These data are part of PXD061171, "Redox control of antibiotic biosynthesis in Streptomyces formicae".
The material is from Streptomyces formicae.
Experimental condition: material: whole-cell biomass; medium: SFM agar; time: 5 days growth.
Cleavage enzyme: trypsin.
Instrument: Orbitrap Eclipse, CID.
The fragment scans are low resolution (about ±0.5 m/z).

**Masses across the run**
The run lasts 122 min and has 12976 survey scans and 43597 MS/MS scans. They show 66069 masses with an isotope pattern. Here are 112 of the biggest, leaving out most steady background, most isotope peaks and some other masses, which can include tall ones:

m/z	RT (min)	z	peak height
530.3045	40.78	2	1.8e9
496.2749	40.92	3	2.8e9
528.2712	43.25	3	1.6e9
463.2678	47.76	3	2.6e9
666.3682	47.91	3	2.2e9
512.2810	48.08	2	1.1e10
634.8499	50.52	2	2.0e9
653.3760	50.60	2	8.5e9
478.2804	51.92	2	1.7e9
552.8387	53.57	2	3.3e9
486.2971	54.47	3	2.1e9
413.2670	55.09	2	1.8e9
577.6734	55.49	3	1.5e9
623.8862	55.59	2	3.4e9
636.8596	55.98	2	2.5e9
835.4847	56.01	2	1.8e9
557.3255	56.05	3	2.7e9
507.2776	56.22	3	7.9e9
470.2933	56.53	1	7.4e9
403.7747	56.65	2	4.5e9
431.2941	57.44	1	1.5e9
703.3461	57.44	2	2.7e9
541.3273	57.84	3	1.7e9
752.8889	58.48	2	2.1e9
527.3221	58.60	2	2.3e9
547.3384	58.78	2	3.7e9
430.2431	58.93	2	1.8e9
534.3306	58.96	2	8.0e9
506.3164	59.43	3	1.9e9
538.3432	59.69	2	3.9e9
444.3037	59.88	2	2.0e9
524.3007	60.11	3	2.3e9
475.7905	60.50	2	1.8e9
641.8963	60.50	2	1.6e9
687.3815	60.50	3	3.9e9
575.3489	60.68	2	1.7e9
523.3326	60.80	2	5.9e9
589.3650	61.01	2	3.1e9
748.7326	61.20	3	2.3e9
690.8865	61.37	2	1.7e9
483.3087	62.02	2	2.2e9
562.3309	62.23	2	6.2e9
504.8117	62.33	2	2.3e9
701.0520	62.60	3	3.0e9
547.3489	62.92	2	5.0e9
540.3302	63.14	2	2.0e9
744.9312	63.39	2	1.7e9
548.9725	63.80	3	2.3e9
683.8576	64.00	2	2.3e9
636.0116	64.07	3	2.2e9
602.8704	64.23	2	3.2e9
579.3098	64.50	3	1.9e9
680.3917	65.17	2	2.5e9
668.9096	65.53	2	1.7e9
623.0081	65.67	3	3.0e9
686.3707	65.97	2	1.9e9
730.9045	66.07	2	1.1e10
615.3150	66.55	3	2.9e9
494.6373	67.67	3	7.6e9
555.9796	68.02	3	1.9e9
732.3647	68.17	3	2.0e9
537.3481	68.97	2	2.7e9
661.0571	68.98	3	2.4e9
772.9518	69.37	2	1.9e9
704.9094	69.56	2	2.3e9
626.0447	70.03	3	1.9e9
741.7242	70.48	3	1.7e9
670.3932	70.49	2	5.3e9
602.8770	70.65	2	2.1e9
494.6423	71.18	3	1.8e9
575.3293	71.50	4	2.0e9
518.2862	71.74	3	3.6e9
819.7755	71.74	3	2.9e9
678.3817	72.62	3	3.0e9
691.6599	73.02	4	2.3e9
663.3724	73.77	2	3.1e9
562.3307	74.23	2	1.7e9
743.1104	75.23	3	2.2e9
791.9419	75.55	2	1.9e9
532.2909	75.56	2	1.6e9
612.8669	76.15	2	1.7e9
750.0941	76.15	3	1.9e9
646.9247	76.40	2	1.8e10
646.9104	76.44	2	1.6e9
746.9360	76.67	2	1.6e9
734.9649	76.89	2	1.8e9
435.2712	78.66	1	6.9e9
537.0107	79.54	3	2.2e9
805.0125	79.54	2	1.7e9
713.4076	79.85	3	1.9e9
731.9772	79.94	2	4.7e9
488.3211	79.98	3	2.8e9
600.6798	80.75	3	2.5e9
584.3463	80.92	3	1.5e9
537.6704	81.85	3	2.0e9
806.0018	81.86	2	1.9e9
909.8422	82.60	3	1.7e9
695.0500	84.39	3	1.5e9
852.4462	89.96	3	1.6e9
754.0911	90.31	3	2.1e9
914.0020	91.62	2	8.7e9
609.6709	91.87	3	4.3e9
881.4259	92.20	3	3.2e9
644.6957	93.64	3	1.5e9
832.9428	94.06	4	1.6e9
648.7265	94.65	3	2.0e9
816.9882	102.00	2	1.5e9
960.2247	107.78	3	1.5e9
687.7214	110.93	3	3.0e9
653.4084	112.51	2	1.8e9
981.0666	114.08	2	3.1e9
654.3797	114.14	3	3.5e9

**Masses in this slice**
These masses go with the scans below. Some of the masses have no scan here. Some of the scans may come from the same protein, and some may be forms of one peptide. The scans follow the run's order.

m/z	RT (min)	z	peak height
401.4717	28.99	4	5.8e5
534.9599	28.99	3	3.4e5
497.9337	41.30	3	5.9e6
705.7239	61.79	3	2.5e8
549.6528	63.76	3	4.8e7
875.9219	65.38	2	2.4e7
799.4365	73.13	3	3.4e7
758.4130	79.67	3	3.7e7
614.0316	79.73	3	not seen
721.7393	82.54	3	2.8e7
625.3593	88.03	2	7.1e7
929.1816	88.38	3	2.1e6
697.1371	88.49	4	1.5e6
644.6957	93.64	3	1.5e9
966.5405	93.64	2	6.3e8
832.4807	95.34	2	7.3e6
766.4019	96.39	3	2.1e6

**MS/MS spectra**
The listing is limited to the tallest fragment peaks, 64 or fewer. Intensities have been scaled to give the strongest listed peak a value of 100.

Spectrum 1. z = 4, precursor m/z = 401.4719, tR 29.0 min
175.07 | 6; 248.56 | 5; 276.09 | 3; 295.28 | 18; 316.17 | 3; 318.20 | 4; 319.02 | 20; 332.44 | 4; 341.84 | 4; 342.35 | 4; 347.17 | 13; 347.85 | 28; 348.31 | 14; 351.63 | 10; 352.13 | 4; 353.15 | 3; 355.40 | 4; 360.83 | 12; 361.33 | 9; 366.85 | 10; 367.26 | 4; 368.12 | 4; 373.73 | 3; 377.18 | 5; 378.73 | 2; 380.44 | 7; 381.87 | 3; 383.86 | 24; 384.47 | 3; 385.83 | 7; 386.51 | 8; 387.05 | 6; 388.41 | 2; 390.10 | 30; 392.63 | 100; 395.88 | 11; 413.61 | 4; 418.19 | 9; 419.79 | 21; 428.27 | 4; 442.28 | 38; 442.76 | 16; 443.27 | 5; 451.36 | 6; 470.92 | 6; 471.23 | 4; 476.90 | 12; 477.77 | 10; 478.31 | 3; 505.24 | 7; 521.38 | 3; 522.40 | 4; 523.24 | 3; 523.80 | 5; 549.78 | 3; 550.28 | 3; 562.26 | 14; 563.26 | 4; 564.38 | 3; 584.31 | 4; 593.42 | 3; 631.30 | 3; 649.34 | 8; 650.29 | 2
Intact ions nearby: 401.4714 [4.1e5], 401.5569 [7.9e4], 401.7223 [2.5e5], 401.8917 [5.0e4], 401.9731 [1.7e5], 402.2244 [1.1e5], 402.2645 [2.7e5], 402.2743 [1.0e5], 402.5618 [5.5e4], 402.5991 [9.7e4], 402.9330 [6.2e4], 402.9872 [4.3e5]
Peak annotations: 175.07 (y1); 347.17 (y3); 418.19 (y4); 505.24 (y5); 562.26 (y6); 649.34 (y7); 360.83 (y8++); 442.28 (b5++); 319.02 (b6+++); 419.79 (b10+++); 351.63 (y8-H2O++); 476.90 (y10-H2O++ or b12+++); 563.26 (y6 isotope); 650.29 (y7 isotope)
Candidate: (tmtpro)-RATLHASGSAGDR, probability 99%
Source protein: Tail specific protease domain-containing protein (KY5_6575, A0A291QJG1)

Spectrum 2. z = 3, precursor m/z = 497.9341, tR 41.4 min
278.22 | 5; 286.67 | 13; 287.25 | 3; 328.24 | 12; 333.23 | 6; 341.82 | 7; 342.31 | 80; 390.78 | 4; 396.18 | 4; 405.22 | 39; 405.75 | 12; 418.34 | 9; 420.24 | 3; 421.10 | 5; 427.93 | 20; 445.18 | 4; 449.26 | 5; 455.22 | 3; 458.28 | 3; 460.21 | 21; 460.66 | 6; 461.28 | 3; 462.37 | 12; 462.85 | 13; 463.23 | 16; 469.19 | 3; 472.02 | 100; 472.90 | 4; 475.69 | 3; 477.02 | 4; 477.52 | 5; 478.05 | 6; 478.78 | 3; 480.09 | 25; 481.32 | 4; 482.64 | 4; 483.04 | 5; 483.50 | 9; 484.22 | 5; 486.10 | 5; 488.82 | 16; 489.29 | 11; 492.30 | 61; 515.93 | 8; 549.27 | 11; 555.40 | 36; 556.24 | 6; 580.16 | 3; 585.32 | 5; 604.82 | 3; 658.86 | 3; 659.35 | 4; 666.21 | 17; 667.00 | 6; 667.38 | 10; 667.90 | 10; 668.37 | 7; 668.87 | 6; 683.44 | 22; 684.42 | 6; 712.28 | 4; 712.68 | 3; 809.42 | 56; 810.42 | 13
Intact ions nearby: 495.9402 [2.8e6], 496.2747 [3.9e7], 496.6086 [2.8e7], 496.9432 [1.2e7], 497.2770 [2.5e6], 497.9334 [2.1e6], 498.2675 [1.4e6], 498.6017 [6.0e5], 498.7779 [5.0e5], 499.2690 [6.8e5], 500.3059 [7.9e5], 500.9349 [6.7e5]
Peak annotations: 333.23 (y3); 462.37 (y4); 549.27 (y5); 712.28 (y6); 809.42 (y7); 405.22 (y7++); 418.34 (b1); 555.40 (b2); 683.44 (b3); 342.31 (b3++); 472.02 (b5++); 659.35 (b9++); 460.21 (y8-H2O++); 492.30 (parent-H2O+++); 556.24 (b2 isotope); 684.42 (b3 isotope); 810.42 (y7 isotope)
Candidate: (tmtpro)-IHQPYSETGR, probability 99%
Source protein: ATP-dependent Clp protease proteolytic subunit (clpP, A0A291Q7T0)

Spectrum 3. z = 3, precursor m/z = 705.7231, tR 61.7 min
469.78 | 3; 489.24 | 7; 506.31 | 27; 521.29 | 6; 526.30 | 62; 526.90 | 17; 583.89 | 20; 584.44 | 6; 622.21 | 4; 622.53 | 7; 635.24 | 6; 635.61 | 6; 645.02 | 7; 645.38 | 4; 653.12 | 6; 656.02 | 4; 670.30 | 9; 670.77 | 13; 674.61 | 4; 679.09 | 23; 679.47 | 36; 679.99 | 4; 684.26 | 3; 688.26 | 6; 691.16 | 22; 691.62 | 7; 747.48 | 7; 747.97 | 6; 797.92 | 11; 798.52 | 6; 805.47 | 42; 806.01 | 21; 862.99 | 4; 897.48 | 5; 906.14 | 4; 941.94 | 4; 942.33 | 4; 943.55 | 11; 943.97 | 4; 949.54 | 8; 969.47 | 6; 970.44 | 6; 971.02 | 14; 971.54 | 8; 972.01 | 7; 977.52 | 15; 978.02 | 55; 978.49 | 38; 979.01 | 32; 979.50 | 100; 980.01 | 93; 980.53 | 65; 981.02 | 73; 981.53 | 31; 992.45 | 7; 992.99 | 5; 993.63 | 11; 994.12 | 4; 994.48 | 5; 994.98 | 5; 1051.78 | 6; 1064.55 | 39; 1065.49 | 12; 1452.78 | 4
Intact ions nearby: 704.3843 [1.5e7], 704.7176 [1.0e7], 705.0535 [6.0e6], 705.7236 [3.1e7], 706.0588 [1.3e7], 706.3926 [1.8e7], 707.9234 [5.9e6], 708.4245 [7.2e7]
Peak annotations: 506.31 (y4); 469.78 (y5++); 1051.78 (y6); 526.30 (y6++); 583.89 (y7++); 747.48 (y10++); 797.92 (y11++); 521.29 (b2); 622.53 (b3); 949.54 (b6); 1064.55 (b7); 805.47 (b9++); 897.48 (b11++); 971.02 (b12++); 489.24 (y4-NH3); 1065.49 (b7 isotope)
Candidate: (tmtpro)-SETPTEDLK(tmtpro)PSFR, probability 99%
Source protein: Flavin-dependent thymidylate synthase (thyX, A0A291QGQ0)

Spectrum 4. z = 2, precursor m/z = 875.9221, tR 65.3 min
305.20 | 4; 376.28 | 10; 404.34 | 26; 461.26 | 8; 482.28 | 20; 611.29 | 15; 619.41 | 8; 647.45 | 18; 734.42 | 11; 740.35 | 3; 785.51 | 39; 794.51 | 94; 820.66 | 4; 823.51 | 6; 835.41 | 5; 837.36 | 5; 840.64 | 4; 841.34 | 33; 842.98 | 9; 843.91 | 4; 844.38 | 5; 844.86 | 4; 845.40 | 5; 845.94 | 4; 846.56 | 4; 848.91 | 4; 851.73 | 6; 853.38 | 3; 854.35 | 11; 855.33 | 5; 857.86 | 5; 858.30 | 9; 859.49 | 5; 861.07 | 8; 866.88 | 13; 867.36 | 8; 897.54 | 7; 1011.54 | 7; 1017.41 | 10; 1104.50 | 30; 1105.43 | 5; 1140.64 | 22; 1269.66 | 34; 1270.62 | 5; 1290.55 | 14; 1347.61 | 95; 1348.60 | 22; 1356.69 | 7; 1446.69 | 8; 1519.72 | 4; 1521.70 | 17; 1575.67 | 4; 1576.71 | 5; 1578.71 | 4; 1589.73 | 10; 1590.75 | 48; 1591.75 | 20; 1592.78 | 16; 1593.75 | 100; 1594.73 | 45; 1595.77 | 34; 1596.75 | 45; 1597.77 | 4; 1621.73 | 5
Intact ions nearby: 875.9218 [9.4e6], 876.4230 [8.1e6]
Peak annotations: 482.28 (y4); 611.29 (y5); 740.35 (y6); 854.35 (y7); 1017.41 (y8); 1104.50 (y9); 1290.55 (y10); 1347.61 (y11); 404.34 (b1); 461.26 (b2); 647.45 (b3); 734.42 (b4); 897.54 (b5); 1011.54 (b6); 1140.64 (b7); 1269.66 (b8); 1356.69 (b9); 785.51 (b11++); 837.36 (y7-NH3); 376.28 (a1); 619.41 (a3); 866.88 (parent-H2O++); 855.33 (y7 isotope); 1105.43 (y9 isotope); 1270.62 (b8 isotope); 1348.60 (y11 isotope)
Candidate: (tmtpro)-VGWSYNEESGRY, probability 99%
Source protein: Flavin-dependent thymidylate synthase (thyX, A0A291QGQ0)

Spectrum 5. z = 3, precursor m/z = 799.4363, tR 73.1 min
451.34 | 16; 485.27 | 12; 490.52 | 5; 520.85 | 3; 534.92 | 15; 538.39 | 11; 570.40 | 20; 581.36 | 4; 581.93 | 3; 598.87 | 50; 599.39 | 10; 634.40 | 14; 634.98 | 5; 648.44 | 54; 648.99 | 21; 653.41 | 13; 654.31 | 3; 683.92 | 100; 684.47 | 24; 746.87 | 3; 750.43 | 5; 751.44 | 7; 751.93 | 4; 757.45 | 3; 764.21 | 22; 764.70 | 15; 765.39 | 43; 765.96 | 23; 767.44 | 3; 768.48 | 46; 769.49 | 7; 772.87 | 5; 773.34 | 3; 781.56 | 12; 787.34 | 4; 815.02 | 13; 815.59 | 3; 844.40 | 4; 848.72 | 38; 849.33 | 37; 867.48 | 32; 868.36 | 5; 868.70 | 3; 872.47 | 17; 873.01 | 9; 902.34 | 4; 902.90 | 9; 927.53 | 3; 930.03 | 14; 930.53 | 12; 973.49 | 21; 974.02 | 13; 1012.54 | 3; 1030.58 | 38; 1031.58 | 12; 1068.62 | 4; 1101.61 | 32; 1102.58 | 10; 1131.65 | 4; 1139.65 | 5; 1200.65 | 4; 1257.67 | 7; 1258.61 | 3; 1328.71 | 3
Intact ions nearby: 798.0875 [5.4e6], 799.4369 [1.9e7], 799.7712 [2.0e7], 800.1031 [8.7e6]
Peak annotations: 451.34 (y1); 538.39 (y2); 653.41 (y3); 768.48 (y4); 867.48 (y5); 1030.58 (y6); 1101.61 (y7); 1200.65 (y8); 1257.67 (y9); 1328.71 (y10); 684.47 (b3); 485.27 (b6++); 1068.62 (b7); 534.92 (b7++); 1139.65 (b8); 570.40 (b8++); 598.87 (b9++); 648.44 (b10++); 683.92 (b11++); 765.39 (b12++); 815.02 (b13++); 872.47 (b14++); 930.03 (b15++); 973.49 (b16++); 750.43 (y4-H2O); 751.44 (y4-NH3); 1012.54 (y6-H2O); 654.31 (y3 isotope); 769.49 (y4 isotope); 868.36 (y5 isotope); 1031.58 (y6 isotope); 1102.58 (y7 isotope); 1258.61 (y9 isotope)
Candidate: (tmtpro)-IEHVADVAGVAYVDDSK(tmtpro), probability 99%
Source protein: UDP-N-acetylmuramoylalanine--D-glutamate ligase (murD, A0A291Q6L4)

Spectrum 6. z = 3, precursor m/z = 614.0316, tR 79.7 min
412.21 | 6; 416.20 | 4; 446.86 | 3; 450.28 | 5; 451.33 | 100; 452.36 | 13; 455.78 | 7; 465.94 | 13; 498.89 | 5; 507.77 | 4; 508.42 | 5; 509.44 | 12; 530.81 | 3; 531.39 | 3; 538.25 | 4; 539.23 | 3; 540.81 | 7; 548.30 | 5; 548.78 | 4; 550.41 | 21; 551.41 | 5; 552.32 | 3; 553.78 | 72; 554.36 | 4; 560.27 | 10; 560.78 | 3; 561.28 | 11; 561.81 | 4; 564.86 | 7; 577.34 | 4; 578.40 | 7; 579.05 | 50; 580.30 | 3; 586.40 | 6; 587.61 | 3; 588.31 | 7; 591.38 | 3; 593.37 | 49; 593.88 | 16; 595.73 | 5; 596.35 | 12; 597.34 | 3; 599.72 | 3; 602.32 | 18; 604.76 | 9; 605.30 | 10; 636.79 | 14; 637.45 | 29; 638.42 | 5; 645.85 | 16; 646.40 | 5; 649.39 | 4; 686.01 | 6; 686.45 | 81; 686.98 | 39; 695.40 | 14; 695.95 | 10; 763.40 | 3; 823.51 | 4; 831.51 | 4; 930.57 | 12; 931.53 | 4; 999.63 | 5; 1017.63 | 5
Peak annotations: 451.33 (y1); 550.41 (y2); 637.45 (y3); 823.51 (y4); 455.78 (y5++); 831.51 (b5); 930.57 (b6); 465.94 (b6++); 1017.63 (b7); 509.44 (b7++); 602.32 (b8++); 645.85 (b9++); 695.40 (b10++); 999.63 (b7-H2O); 593.37 (b8-H2O++); 636.79 (b9-H2O++); 686.45 (b10-H2O++); 452.36 (y1 isotope); 551.41 (y2 isotope); 638.42 (y3 isotope); 931.53 (b6 isotope)
Candidate: (tmtpro)-ALVDQVSWSVK(tmtpro), probability 99%
Source protein: Putative CONSERVED ATP-BINDING PROTEIN ABC TRANSPORTER (KY5_1701c, A0A291Q4U2)

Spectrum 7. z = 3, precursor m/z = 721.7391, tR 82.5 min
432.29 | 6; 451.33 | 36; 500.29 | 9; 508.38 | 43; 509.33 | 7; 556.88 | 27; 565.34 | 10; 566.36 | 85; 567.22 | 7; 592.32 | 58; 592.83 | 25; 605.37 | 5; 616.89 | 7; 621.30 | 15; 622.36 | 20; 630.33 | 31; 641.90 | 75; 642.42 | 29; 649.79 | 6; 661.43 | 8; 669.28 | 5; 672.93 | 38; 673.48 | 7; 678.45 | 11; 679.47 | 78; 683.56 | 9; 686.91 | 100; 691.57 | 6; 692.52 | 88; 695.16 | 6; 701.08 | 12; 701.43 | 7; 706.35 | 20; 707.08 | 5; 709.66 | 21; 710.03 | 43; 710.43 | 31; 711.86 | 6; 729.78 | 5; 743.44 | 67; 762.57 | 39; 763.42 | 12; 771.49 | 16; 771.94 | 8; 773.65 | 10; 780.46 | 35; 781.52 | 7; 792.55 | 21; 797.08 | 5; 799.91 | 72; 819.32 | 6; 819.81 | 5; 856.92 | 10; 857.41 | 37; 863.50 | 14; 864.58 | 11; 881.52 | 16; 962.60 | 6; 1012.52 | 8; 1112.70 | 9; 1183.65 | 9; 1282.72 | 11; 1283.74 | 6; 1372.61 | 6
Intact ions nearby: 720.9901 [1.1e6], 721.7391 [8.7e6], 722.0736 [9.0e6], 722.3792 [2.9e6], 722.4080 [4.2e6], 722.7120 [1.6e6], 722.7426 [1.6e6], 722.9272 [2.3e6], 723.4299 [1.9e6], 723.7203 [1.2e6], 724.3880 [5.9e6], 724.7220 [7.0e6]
Peak annotations: 451.33 (y1); 508.38 (y2); 622.36 (y3); 780.46 (y5); 881.52 (y6); 500.29 (b7++); 1112.70 (b8); 556.88 (b8++); 1183.65 (b9); 592.32 (b9++); 1282.72 (b10); 641.90 (b10++); 692.52 (b11++); 771.49 (b13++); 857.41 (b15++); 605.37 (y3-NH3); 706.35 (y4-NH3); 863.50 (y6-H2O); 962.60 (y7-H2O); 683.56 (b11-H2O++); 711.86 (b12-H2O++); 762.57 (b13-H2O++); 509.33 (y2 isotope); 781.52 (y5 isotope); 1283.74 (b10 isotope)
Candidate: (tmtpro)-GPDAAPWLAVTGTNGK(tmtpro), probability 90%
Source protein: UDP-N-acetylmuramoylalanine--D-glutamate ligase (murD, A0A291Q6L4)

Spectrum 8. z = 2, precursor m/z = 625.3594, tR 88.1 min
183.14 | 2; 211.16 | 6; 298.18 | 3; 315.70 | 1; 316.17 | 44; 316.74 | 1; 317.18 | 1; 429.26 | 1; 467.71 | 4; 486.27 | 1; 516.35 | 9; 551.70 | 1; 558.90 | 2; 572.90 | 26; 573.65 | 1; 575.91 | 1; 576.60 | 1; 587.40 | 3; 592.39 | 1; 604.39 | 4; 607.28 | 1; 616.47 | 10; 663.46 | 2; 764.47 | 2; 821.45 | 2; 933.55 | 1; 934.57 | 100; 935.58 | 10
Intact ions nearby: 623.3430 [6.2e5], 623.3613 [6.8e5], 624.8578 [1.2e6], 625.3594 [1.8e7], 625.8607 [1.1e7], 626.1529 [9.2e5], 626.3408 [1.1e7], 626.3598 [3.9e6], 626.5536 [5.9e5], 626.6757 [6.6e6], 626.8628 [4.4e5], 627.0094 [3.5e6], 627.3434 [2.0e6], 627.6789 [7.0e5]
Peak annotations: 316.17 (y3); 587.40 (y6); 592.39 (b2); 663.46 (b3); 764.47 (b4); 821.45 (b5); 934.57 (b6); 298.18 (y3-H2O); 616.47 (parent-H2O++); 935.58 (b6 isotope)
Candidate: (tmtpro)-WTATGLPLS, probability 99%
Source protein: Putative CONSERVED ATP-BINDING PROTEIN ABC TRANSPORTER (KY5_1701c, A0A291Q4U2)

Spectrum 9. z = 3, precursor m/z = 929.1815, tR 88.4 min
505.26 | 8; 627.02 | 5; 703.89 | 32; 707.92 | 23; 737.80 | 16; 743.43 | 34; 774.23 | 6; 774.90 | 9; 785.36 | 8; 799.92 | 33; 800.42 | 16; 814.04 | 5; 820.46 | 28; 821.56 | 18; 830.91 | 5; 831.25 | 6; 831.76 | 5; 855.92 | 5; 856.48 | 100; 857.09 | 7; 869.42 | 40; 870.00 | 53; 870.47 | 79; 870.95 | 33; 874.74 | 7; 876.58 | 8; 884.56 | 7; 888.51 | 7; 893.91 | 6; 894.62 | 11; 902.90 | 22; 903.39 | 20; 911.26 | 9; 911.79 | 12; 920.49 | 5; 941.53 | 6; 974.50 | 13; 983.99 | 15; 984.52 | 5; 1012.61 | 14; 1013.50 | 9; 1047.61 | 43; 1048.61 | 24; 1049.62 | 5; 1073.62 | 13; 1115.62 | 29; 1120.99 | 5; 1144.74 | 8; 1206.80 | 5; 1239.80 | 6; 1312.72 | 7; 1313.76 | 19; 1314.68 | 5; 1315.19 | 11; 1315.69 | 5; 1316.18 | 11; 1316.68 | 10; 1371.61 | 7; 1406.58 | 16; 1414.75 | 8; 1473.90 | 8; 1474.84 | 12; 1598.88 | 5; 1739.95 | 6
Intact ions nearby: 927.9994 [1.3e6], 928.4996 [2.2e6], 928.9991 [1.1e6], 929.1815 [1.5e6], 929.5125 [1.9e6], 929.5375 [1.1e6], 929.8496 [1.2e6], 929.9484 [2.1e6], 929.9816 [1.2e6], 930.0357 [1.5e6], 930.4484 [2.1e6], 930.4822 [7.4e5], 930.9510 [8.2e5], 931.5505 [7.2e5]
Peak annotations: 941.53 (y10); 1012.61 (y11); 1239.80 (y13); 1473.90 (y15); 737.80 (y15++); 870.47 (y18++); 983.99 (y20++); 505.26 (b2); 820.46 (b5); 1047.61 (b7); 1144.74 (b8); 1312.72 (b10); 774.23 (b12++); 831.25 (b13++); 1013.50 (y11 isotope); 1048.61 (b7 isotope)
Candidate: (tmtpro)-AEISDVQPPAPHNIANALAAAALAR, probability 90%
Source protein: UDP-N-acetylmuramoylalanine--D-glutamate ligase (murD, A0A291Q6L4)

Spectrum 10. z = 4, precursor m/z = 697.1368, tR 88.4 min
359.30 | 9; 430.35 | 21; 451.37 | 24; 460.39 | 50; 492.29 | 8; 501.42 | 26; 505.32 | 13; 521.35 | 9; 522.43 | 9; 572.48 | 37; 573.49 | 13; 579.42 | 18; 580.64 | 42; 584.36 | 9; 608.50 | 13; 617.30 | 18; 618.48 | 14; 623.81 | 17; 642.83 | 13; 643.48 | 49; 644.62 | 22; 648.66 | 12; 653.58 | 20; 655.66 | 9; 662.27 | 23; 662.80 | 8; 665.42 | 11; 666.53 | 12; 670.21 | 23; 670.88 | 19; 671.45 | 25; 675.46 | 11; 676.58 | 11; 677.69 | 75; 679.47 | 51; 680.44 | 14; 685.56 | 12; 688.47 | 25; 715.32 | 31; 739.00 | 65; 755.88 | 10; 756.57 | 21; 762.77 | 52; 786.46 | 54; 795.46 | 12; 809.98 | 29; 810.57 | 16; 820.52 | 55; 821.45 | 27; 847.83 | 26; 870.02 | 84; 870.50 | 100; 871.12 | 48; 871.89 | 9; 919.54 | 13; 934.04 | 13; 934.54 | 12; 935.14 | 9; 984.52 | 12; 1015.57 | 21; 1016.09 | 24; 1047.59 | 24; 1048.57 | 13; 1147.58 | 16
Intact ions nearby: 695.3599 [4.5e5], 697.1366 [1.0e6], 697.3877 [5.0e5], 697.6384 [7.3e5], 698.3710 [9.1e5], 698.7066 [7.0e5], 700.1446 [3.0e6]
Same neutral mass as scan 9, at another charge and at about the same time. Recurring here: that scan's b2, b5, b7 and y18++.
Peak annotations: 359.30 (y3); 430.35 (y4); 501.42 (y5); 572.48 (y6); 643.48 (y7); 756.57 (y8); 870.02 (y18++); 580.64 (y18+++); 934.04 (y19++); 505.32 (b2); 820.52 (b5); 919.54 (b6); 1047.59 (b7); 1015.57 (b17++); 810.57 (y9-NH3); 573.49 (y6 isotope); 644.62 (y7 isotope); 1048.57 (b7 isotope)
Candidate: (tmtpro)-AEISDVQPPAPHNIANALAAAALAR, probability 99%
Source protein: UDP-N-acetylmuramoylalanine--D-glutamate ligase (murD, A0A291Q6L4)

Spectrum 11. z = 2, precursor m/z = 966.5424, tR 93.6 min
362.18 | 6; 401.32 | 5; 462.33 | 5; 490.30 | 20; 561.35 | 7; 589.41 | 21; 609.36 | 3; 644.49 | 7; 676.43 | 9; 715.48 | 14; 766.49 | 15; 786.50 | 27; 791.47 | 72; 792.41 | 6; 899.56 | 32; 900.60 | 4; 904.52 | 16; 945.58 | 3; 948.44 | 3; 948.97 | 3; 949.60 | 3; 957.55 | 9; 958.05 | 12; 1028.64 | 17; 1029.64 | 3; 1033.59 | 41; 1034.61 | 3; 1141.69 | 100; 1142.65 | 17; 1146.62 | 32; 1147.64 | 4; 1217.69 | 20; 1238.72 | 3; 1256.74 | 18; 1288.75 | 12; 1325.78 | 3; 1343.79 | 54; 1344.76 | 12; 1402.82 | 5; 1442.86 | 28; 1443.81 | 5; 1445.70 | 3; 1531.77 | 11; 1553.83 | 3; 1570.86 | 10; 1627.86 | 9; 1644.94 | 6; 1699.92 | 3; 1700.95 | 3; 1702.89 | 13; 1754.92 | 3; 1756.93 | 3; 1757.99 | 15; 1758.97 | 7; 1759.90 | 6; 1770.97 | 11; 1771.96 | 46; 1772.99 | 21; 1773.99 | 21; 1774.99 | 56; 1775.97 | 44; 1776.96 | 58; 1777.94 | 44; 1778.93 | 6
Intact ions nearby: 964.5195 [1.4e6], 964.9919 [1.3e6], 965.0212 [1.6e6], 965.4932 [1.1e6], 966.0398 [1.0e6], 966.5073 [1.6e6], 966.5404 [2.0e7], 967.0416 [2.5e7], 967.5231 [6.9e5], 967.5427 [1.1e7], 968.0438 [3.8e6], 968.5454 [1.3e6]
Peak annotations: 401.32 (y3); 644.49 (y5); 715.48 (y6); 786.50 (y7); 899.56 (y8); 1028.64 (y9); 1141.69 (y10); 1256.74 (y11); 1343.79 (y12); 1442.86 (y13); 1570.86 (y14); 362.18 (b1); 490.30 (b2); 589.41 (b3); 676.43 (b4); 791.47 (b5); 904.52 (b6); 1033.59 (b7); 1146.62 (b8); 1217.69 (b9); 1288.75 (b10); 1402.82 (b11); 1531.77 (b12); 1644.94 (b13); 1757.99 (b14); 1238.72 (y11-H2O); 1325.78 (y12-H2O); 1553.83 (y14-NH3); 1627.86 (b13-NH3); 462.33 (a2); 561.35 (a3); 957.55 (parent-H2O++); 792.41 (b5 isotope); 900.60 (y8 isotope); 1029.64 (y9 isotope); 1034.61 (b7 isotope); 1142.65 (y10 isotope); 1147.64 (b8 isotope); 1344.76 (y12 isotope); 1443.81 (y13 isotope); 1758.97 (b14 isotope)
Candidate: (tmtpro)-GQVSDLEIAANEILR, probability 99%
Source protein: ATP-dependent Clp protease proteolytic subunit (clpP, A0A291Q7T0)

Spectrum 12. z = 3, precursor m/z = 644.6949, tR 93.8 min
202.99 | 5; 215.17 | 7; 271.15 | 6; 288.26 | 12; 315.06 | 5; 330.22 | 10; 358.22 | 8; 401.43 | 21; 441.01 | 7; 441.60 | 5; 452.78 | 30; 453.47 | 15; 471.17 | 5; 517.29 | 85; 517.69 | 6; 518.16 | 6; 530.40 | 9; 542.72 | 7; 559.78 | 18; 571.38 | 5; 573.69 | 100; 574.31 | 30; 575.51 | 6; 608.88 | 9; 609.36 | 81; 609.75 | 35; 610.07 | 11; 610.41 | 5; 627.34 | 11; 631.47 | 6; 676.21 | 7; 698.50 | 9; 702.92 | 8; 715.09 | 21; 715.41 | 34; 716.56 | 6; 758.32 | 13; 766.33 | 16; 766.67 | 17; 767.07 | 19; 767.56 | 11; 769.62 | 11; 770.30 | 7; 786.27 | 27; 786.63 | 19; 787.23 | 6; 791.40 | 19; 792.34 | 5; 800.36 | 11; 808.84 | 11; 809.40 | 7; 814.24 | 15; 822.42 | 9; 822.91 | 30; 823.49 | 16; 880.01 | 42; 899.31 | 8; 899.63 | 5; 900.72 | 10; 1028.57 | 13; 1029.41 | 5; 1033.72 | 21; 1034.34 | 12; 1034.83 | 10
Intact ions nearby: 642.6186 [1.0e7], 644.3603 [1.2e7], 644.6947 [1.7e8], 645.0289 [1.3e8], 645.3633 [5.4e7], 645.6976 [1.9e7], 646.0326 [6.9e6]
Same neutral mass as scan 11, at another charge and at about the same time. Shared peaks include scan 11's b4, b5, b7, y3, y6, y8 and y9.
Peak annotations: 288.26 (y2); 401.43 (y3); 530.40 (y4); 715.41 (y6); 358.22 (y6++); 899.63 (y8); 1028.57 (y9); 676.21 (b4); 791.40 (b5); 1033.72 (b7); 517.29 (b7++); 573.69 (b8++); 609.36 (b9++); 766.67 (b12++); 822.91 (b13++); 271.15 (y2-NH3); 627.34 (y5-NH3); 786.27 (y14++ or y7); 716.56 (y6 isotope); 792.34 (b5 isotope); 1029.41 (y9 isotope)
Candidate: (tmtpro)-GQVSDLEIAANEILR, probability 99%
Source protein: ATP-dependent Clp protease proteolytic subunit (clpP, A0A291Q7T0)

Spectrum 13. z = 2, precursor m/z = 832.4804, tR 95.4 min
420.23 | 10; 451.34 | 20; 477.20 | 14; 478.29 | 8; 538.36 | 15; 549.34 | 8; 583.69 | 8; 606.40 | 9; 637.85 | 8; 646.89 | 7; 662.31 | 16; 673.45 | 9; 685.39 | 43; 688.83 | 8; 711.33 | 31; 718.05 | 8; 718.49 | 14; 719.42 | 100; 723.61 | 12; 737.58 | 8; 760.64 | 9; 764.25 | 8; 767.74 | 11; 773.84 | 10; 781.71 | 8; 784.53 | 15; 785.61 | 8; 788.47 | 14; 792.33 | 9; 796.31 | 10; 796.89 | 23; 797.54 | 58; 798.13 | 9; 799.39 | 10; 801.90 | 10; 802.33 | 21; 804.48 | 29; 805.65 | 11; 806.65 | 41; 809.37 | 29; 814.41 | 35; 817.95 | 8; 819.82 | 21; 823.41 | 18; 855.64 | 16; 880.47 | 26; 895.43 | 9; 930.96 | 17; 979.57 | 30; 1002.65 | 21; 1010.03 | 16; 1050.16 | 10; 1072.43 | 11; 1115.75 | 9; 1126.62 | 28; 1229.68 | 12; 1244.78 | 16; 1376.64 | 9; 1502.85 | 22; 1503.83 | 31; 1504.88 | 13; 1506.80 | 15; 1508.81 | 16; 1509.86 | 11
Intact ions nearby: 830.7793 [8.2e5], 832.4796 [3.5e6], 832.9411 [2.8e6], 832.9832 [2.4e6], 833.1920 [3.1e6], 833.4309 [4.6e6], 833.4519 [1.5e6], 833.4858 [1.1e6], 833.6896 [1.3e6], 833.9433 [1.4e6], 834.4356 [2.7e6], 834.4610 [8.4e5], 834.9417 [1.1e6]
Peak annotations: 451.34 (y1); 538.36 (y2); 685.39 (y3); 784.53 (y4); 855.64 (y5); 1002.65 (y6); 1115.75 (y7); 1244.78 (y8); 420.23 (b1); 549.34 (b2); 662.31 (b3); 809.37 (b4); 880.47 (b5); 979.57 (b6); 1126.62 (b7); 823.41 (parent-H2O++); 785.61 (y4 isotope)
Candidate: (tmtpro)-DELFAVFSK(tmtpro), probability 99%
Source protein: Tail specific protease domain-containing protein (KY5_6575, A0A291QJG1)

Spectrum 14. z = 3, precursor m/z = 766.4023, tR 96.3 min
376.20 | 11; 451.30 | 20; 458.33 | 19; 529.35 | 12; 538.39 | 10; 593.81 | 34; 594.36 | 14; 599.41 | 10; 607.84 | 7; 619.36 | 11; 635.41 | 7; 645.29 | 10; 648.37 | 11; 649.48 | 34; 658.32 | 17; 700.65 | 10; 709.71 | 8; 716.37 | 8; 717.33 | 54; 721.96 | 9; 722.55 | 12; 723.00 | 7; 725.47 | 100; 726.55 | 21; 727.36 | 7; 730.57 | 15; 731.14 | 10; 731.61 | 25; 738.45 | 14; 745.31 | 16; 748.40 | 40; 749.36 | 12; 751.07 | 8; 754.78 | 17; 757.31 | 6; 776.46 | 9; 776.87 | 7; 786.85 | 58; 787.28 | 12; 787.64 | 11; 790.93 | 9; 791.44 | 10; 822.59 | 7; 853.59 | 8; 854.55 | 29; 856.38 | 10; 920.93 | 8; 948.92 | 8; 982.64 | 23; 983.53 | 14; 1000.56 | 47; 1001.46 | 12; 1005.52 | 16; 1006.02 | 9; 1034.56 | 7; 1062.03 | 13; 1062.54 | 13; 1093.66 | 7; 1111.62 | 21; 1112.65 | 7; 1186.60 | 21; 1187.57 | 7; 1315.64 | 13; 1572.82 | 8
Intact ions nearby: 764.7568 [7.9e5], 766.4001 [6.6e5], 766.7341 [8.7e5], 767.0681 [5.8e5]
Peak annotations: 458.33 (y4); 529.35 (y5); 725.47 (y7); 854.55 (y8); 982.64 (y9); 1111.62 (y10); 649.48 (y11++); 790.93 (y13++); 376.20 (b1); 717.33 (b4); 1000.56 (b6); 1186.60 (b7); 593.81 (b7++); 1315.64 (b8); 658.32 (b8++); 722.55 (b9++); 1572.82 (b10); 786.85 (b10++); 920.93 (b13++); 948.92 (b14++); 1005.52 (b15++); 1062.03 (b16++); 1093.66 (y10-H2O); 726.55 (y7 isotope); 983.53 (y9 isotope); 1001.46 (b6 isotope); 1112.65 (y10 isotope); 1187.57 (b7 isotope)
Candidate: (tmtpro)-APDEPWWEQEPVAGLIR, probability 99%
Source protein: Putative serine/threonine protein kinase (KY5_1818, A0A291Q5Q4)

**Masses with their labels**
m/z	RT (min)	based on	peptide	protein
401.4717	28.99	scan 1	(tmtpro)-RATLHASGSAGDR	Tail specific protease domain-containing protein (A0A291QJG1)
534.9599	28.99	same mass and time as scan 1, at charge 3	(tmtpro)-RATLHASGSAGDR	Tail specific protease domain-containing protein (A0A291QJG1)
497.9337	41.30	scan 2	(tmtpro)-IHQPYSETGR	clpP
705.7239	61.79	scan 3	(tmtpro)-SETPTEDLK(tmtpro)PSFR	thyX
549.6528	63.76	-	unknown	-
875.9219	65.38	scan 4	(tmtpro)-VGWSYNEESGRY	thyX
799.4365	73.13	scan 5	(tmtpro)-IEHVADVAGVAYVDDSK(tmtpro)	murD
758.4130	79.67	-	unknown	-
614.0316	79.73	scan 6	(tmtpro)-ALVDQVSWSVK(tmtpro)	Putative CONSERVED ATP-BINDING PROTEIN ABC TRANSPORTER (A0A291Q4U2)
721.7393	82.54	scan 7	(tmtpro)-GPDAAPWLAVTGTNGK(tmtpro)	murD
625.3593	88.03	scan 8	(tmtpro)-WTATGLPLS	Putative CONSERVED ATP-BINDING PROTEIN ABC TRANSPORTER (A0A291Q4U2)
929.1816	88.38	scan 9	(tmtpro)-AEISDVQPPAPHNIANALAAAALAR	murD
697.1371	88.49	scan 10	(tmtpro)-AEISDVQPPAPHNIANALAAAALAR	murD
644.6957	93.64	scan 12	(tmtpro)-GQVSDLEIAANEILR	clpP
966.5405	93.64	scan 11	(tmtpro)-GQVSDLEIAANEILR	clpP
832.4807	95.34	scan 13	(tmtpro)-DELFAVFSK(tmtpro)	Tail specific protease domain-containing protein (A0A291QJG1)
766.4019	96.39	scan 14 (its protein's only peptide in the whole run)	(tmtpro)-APDEPWWEQEPVAGLIR	Putative serine/threonine protein kinase (A0A291Q5Q4) (rests on one peptide)

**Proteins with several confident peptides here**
- Scans 1 and 13: 2 peptides of Tail specific protease domain-containing protein (KY5_6575, A0A291QJG1). These scans cover residues 92-104 and 167-175 of its 452 residues.
- Scans 2, 11 and 12: 2 peptides of ATP-dependent Clp protease proteolytic subunit (clpP, A0A291Q7T0). These scans cover residues 154-178 of its 234 residues.
- Scans 3 and 4: 2 peptides of Flavin-dependent thymidylate synthase (thyX, A0A291QGQ0). These scans cover residues 2-14 and 95-106 of its 246 residues.
- Scans 5, 7, 9 and 10: 3 peptides of UDP-N-acetylmuramoylalanine--D-glutamate ligase (murD, A0A291Q6L4). These scans cover residues 115-130, 286-310 and 333-349 of its 478 residues.
- Scans 6 and 8: 2 peptides of Putative CONSERVED ATP-BINDING PROTEIN ABC TRANSPORTER (KY5_1701c, A0A291Q4U2). These scans cover residues 24-34 and 263-271 of its 271 residues.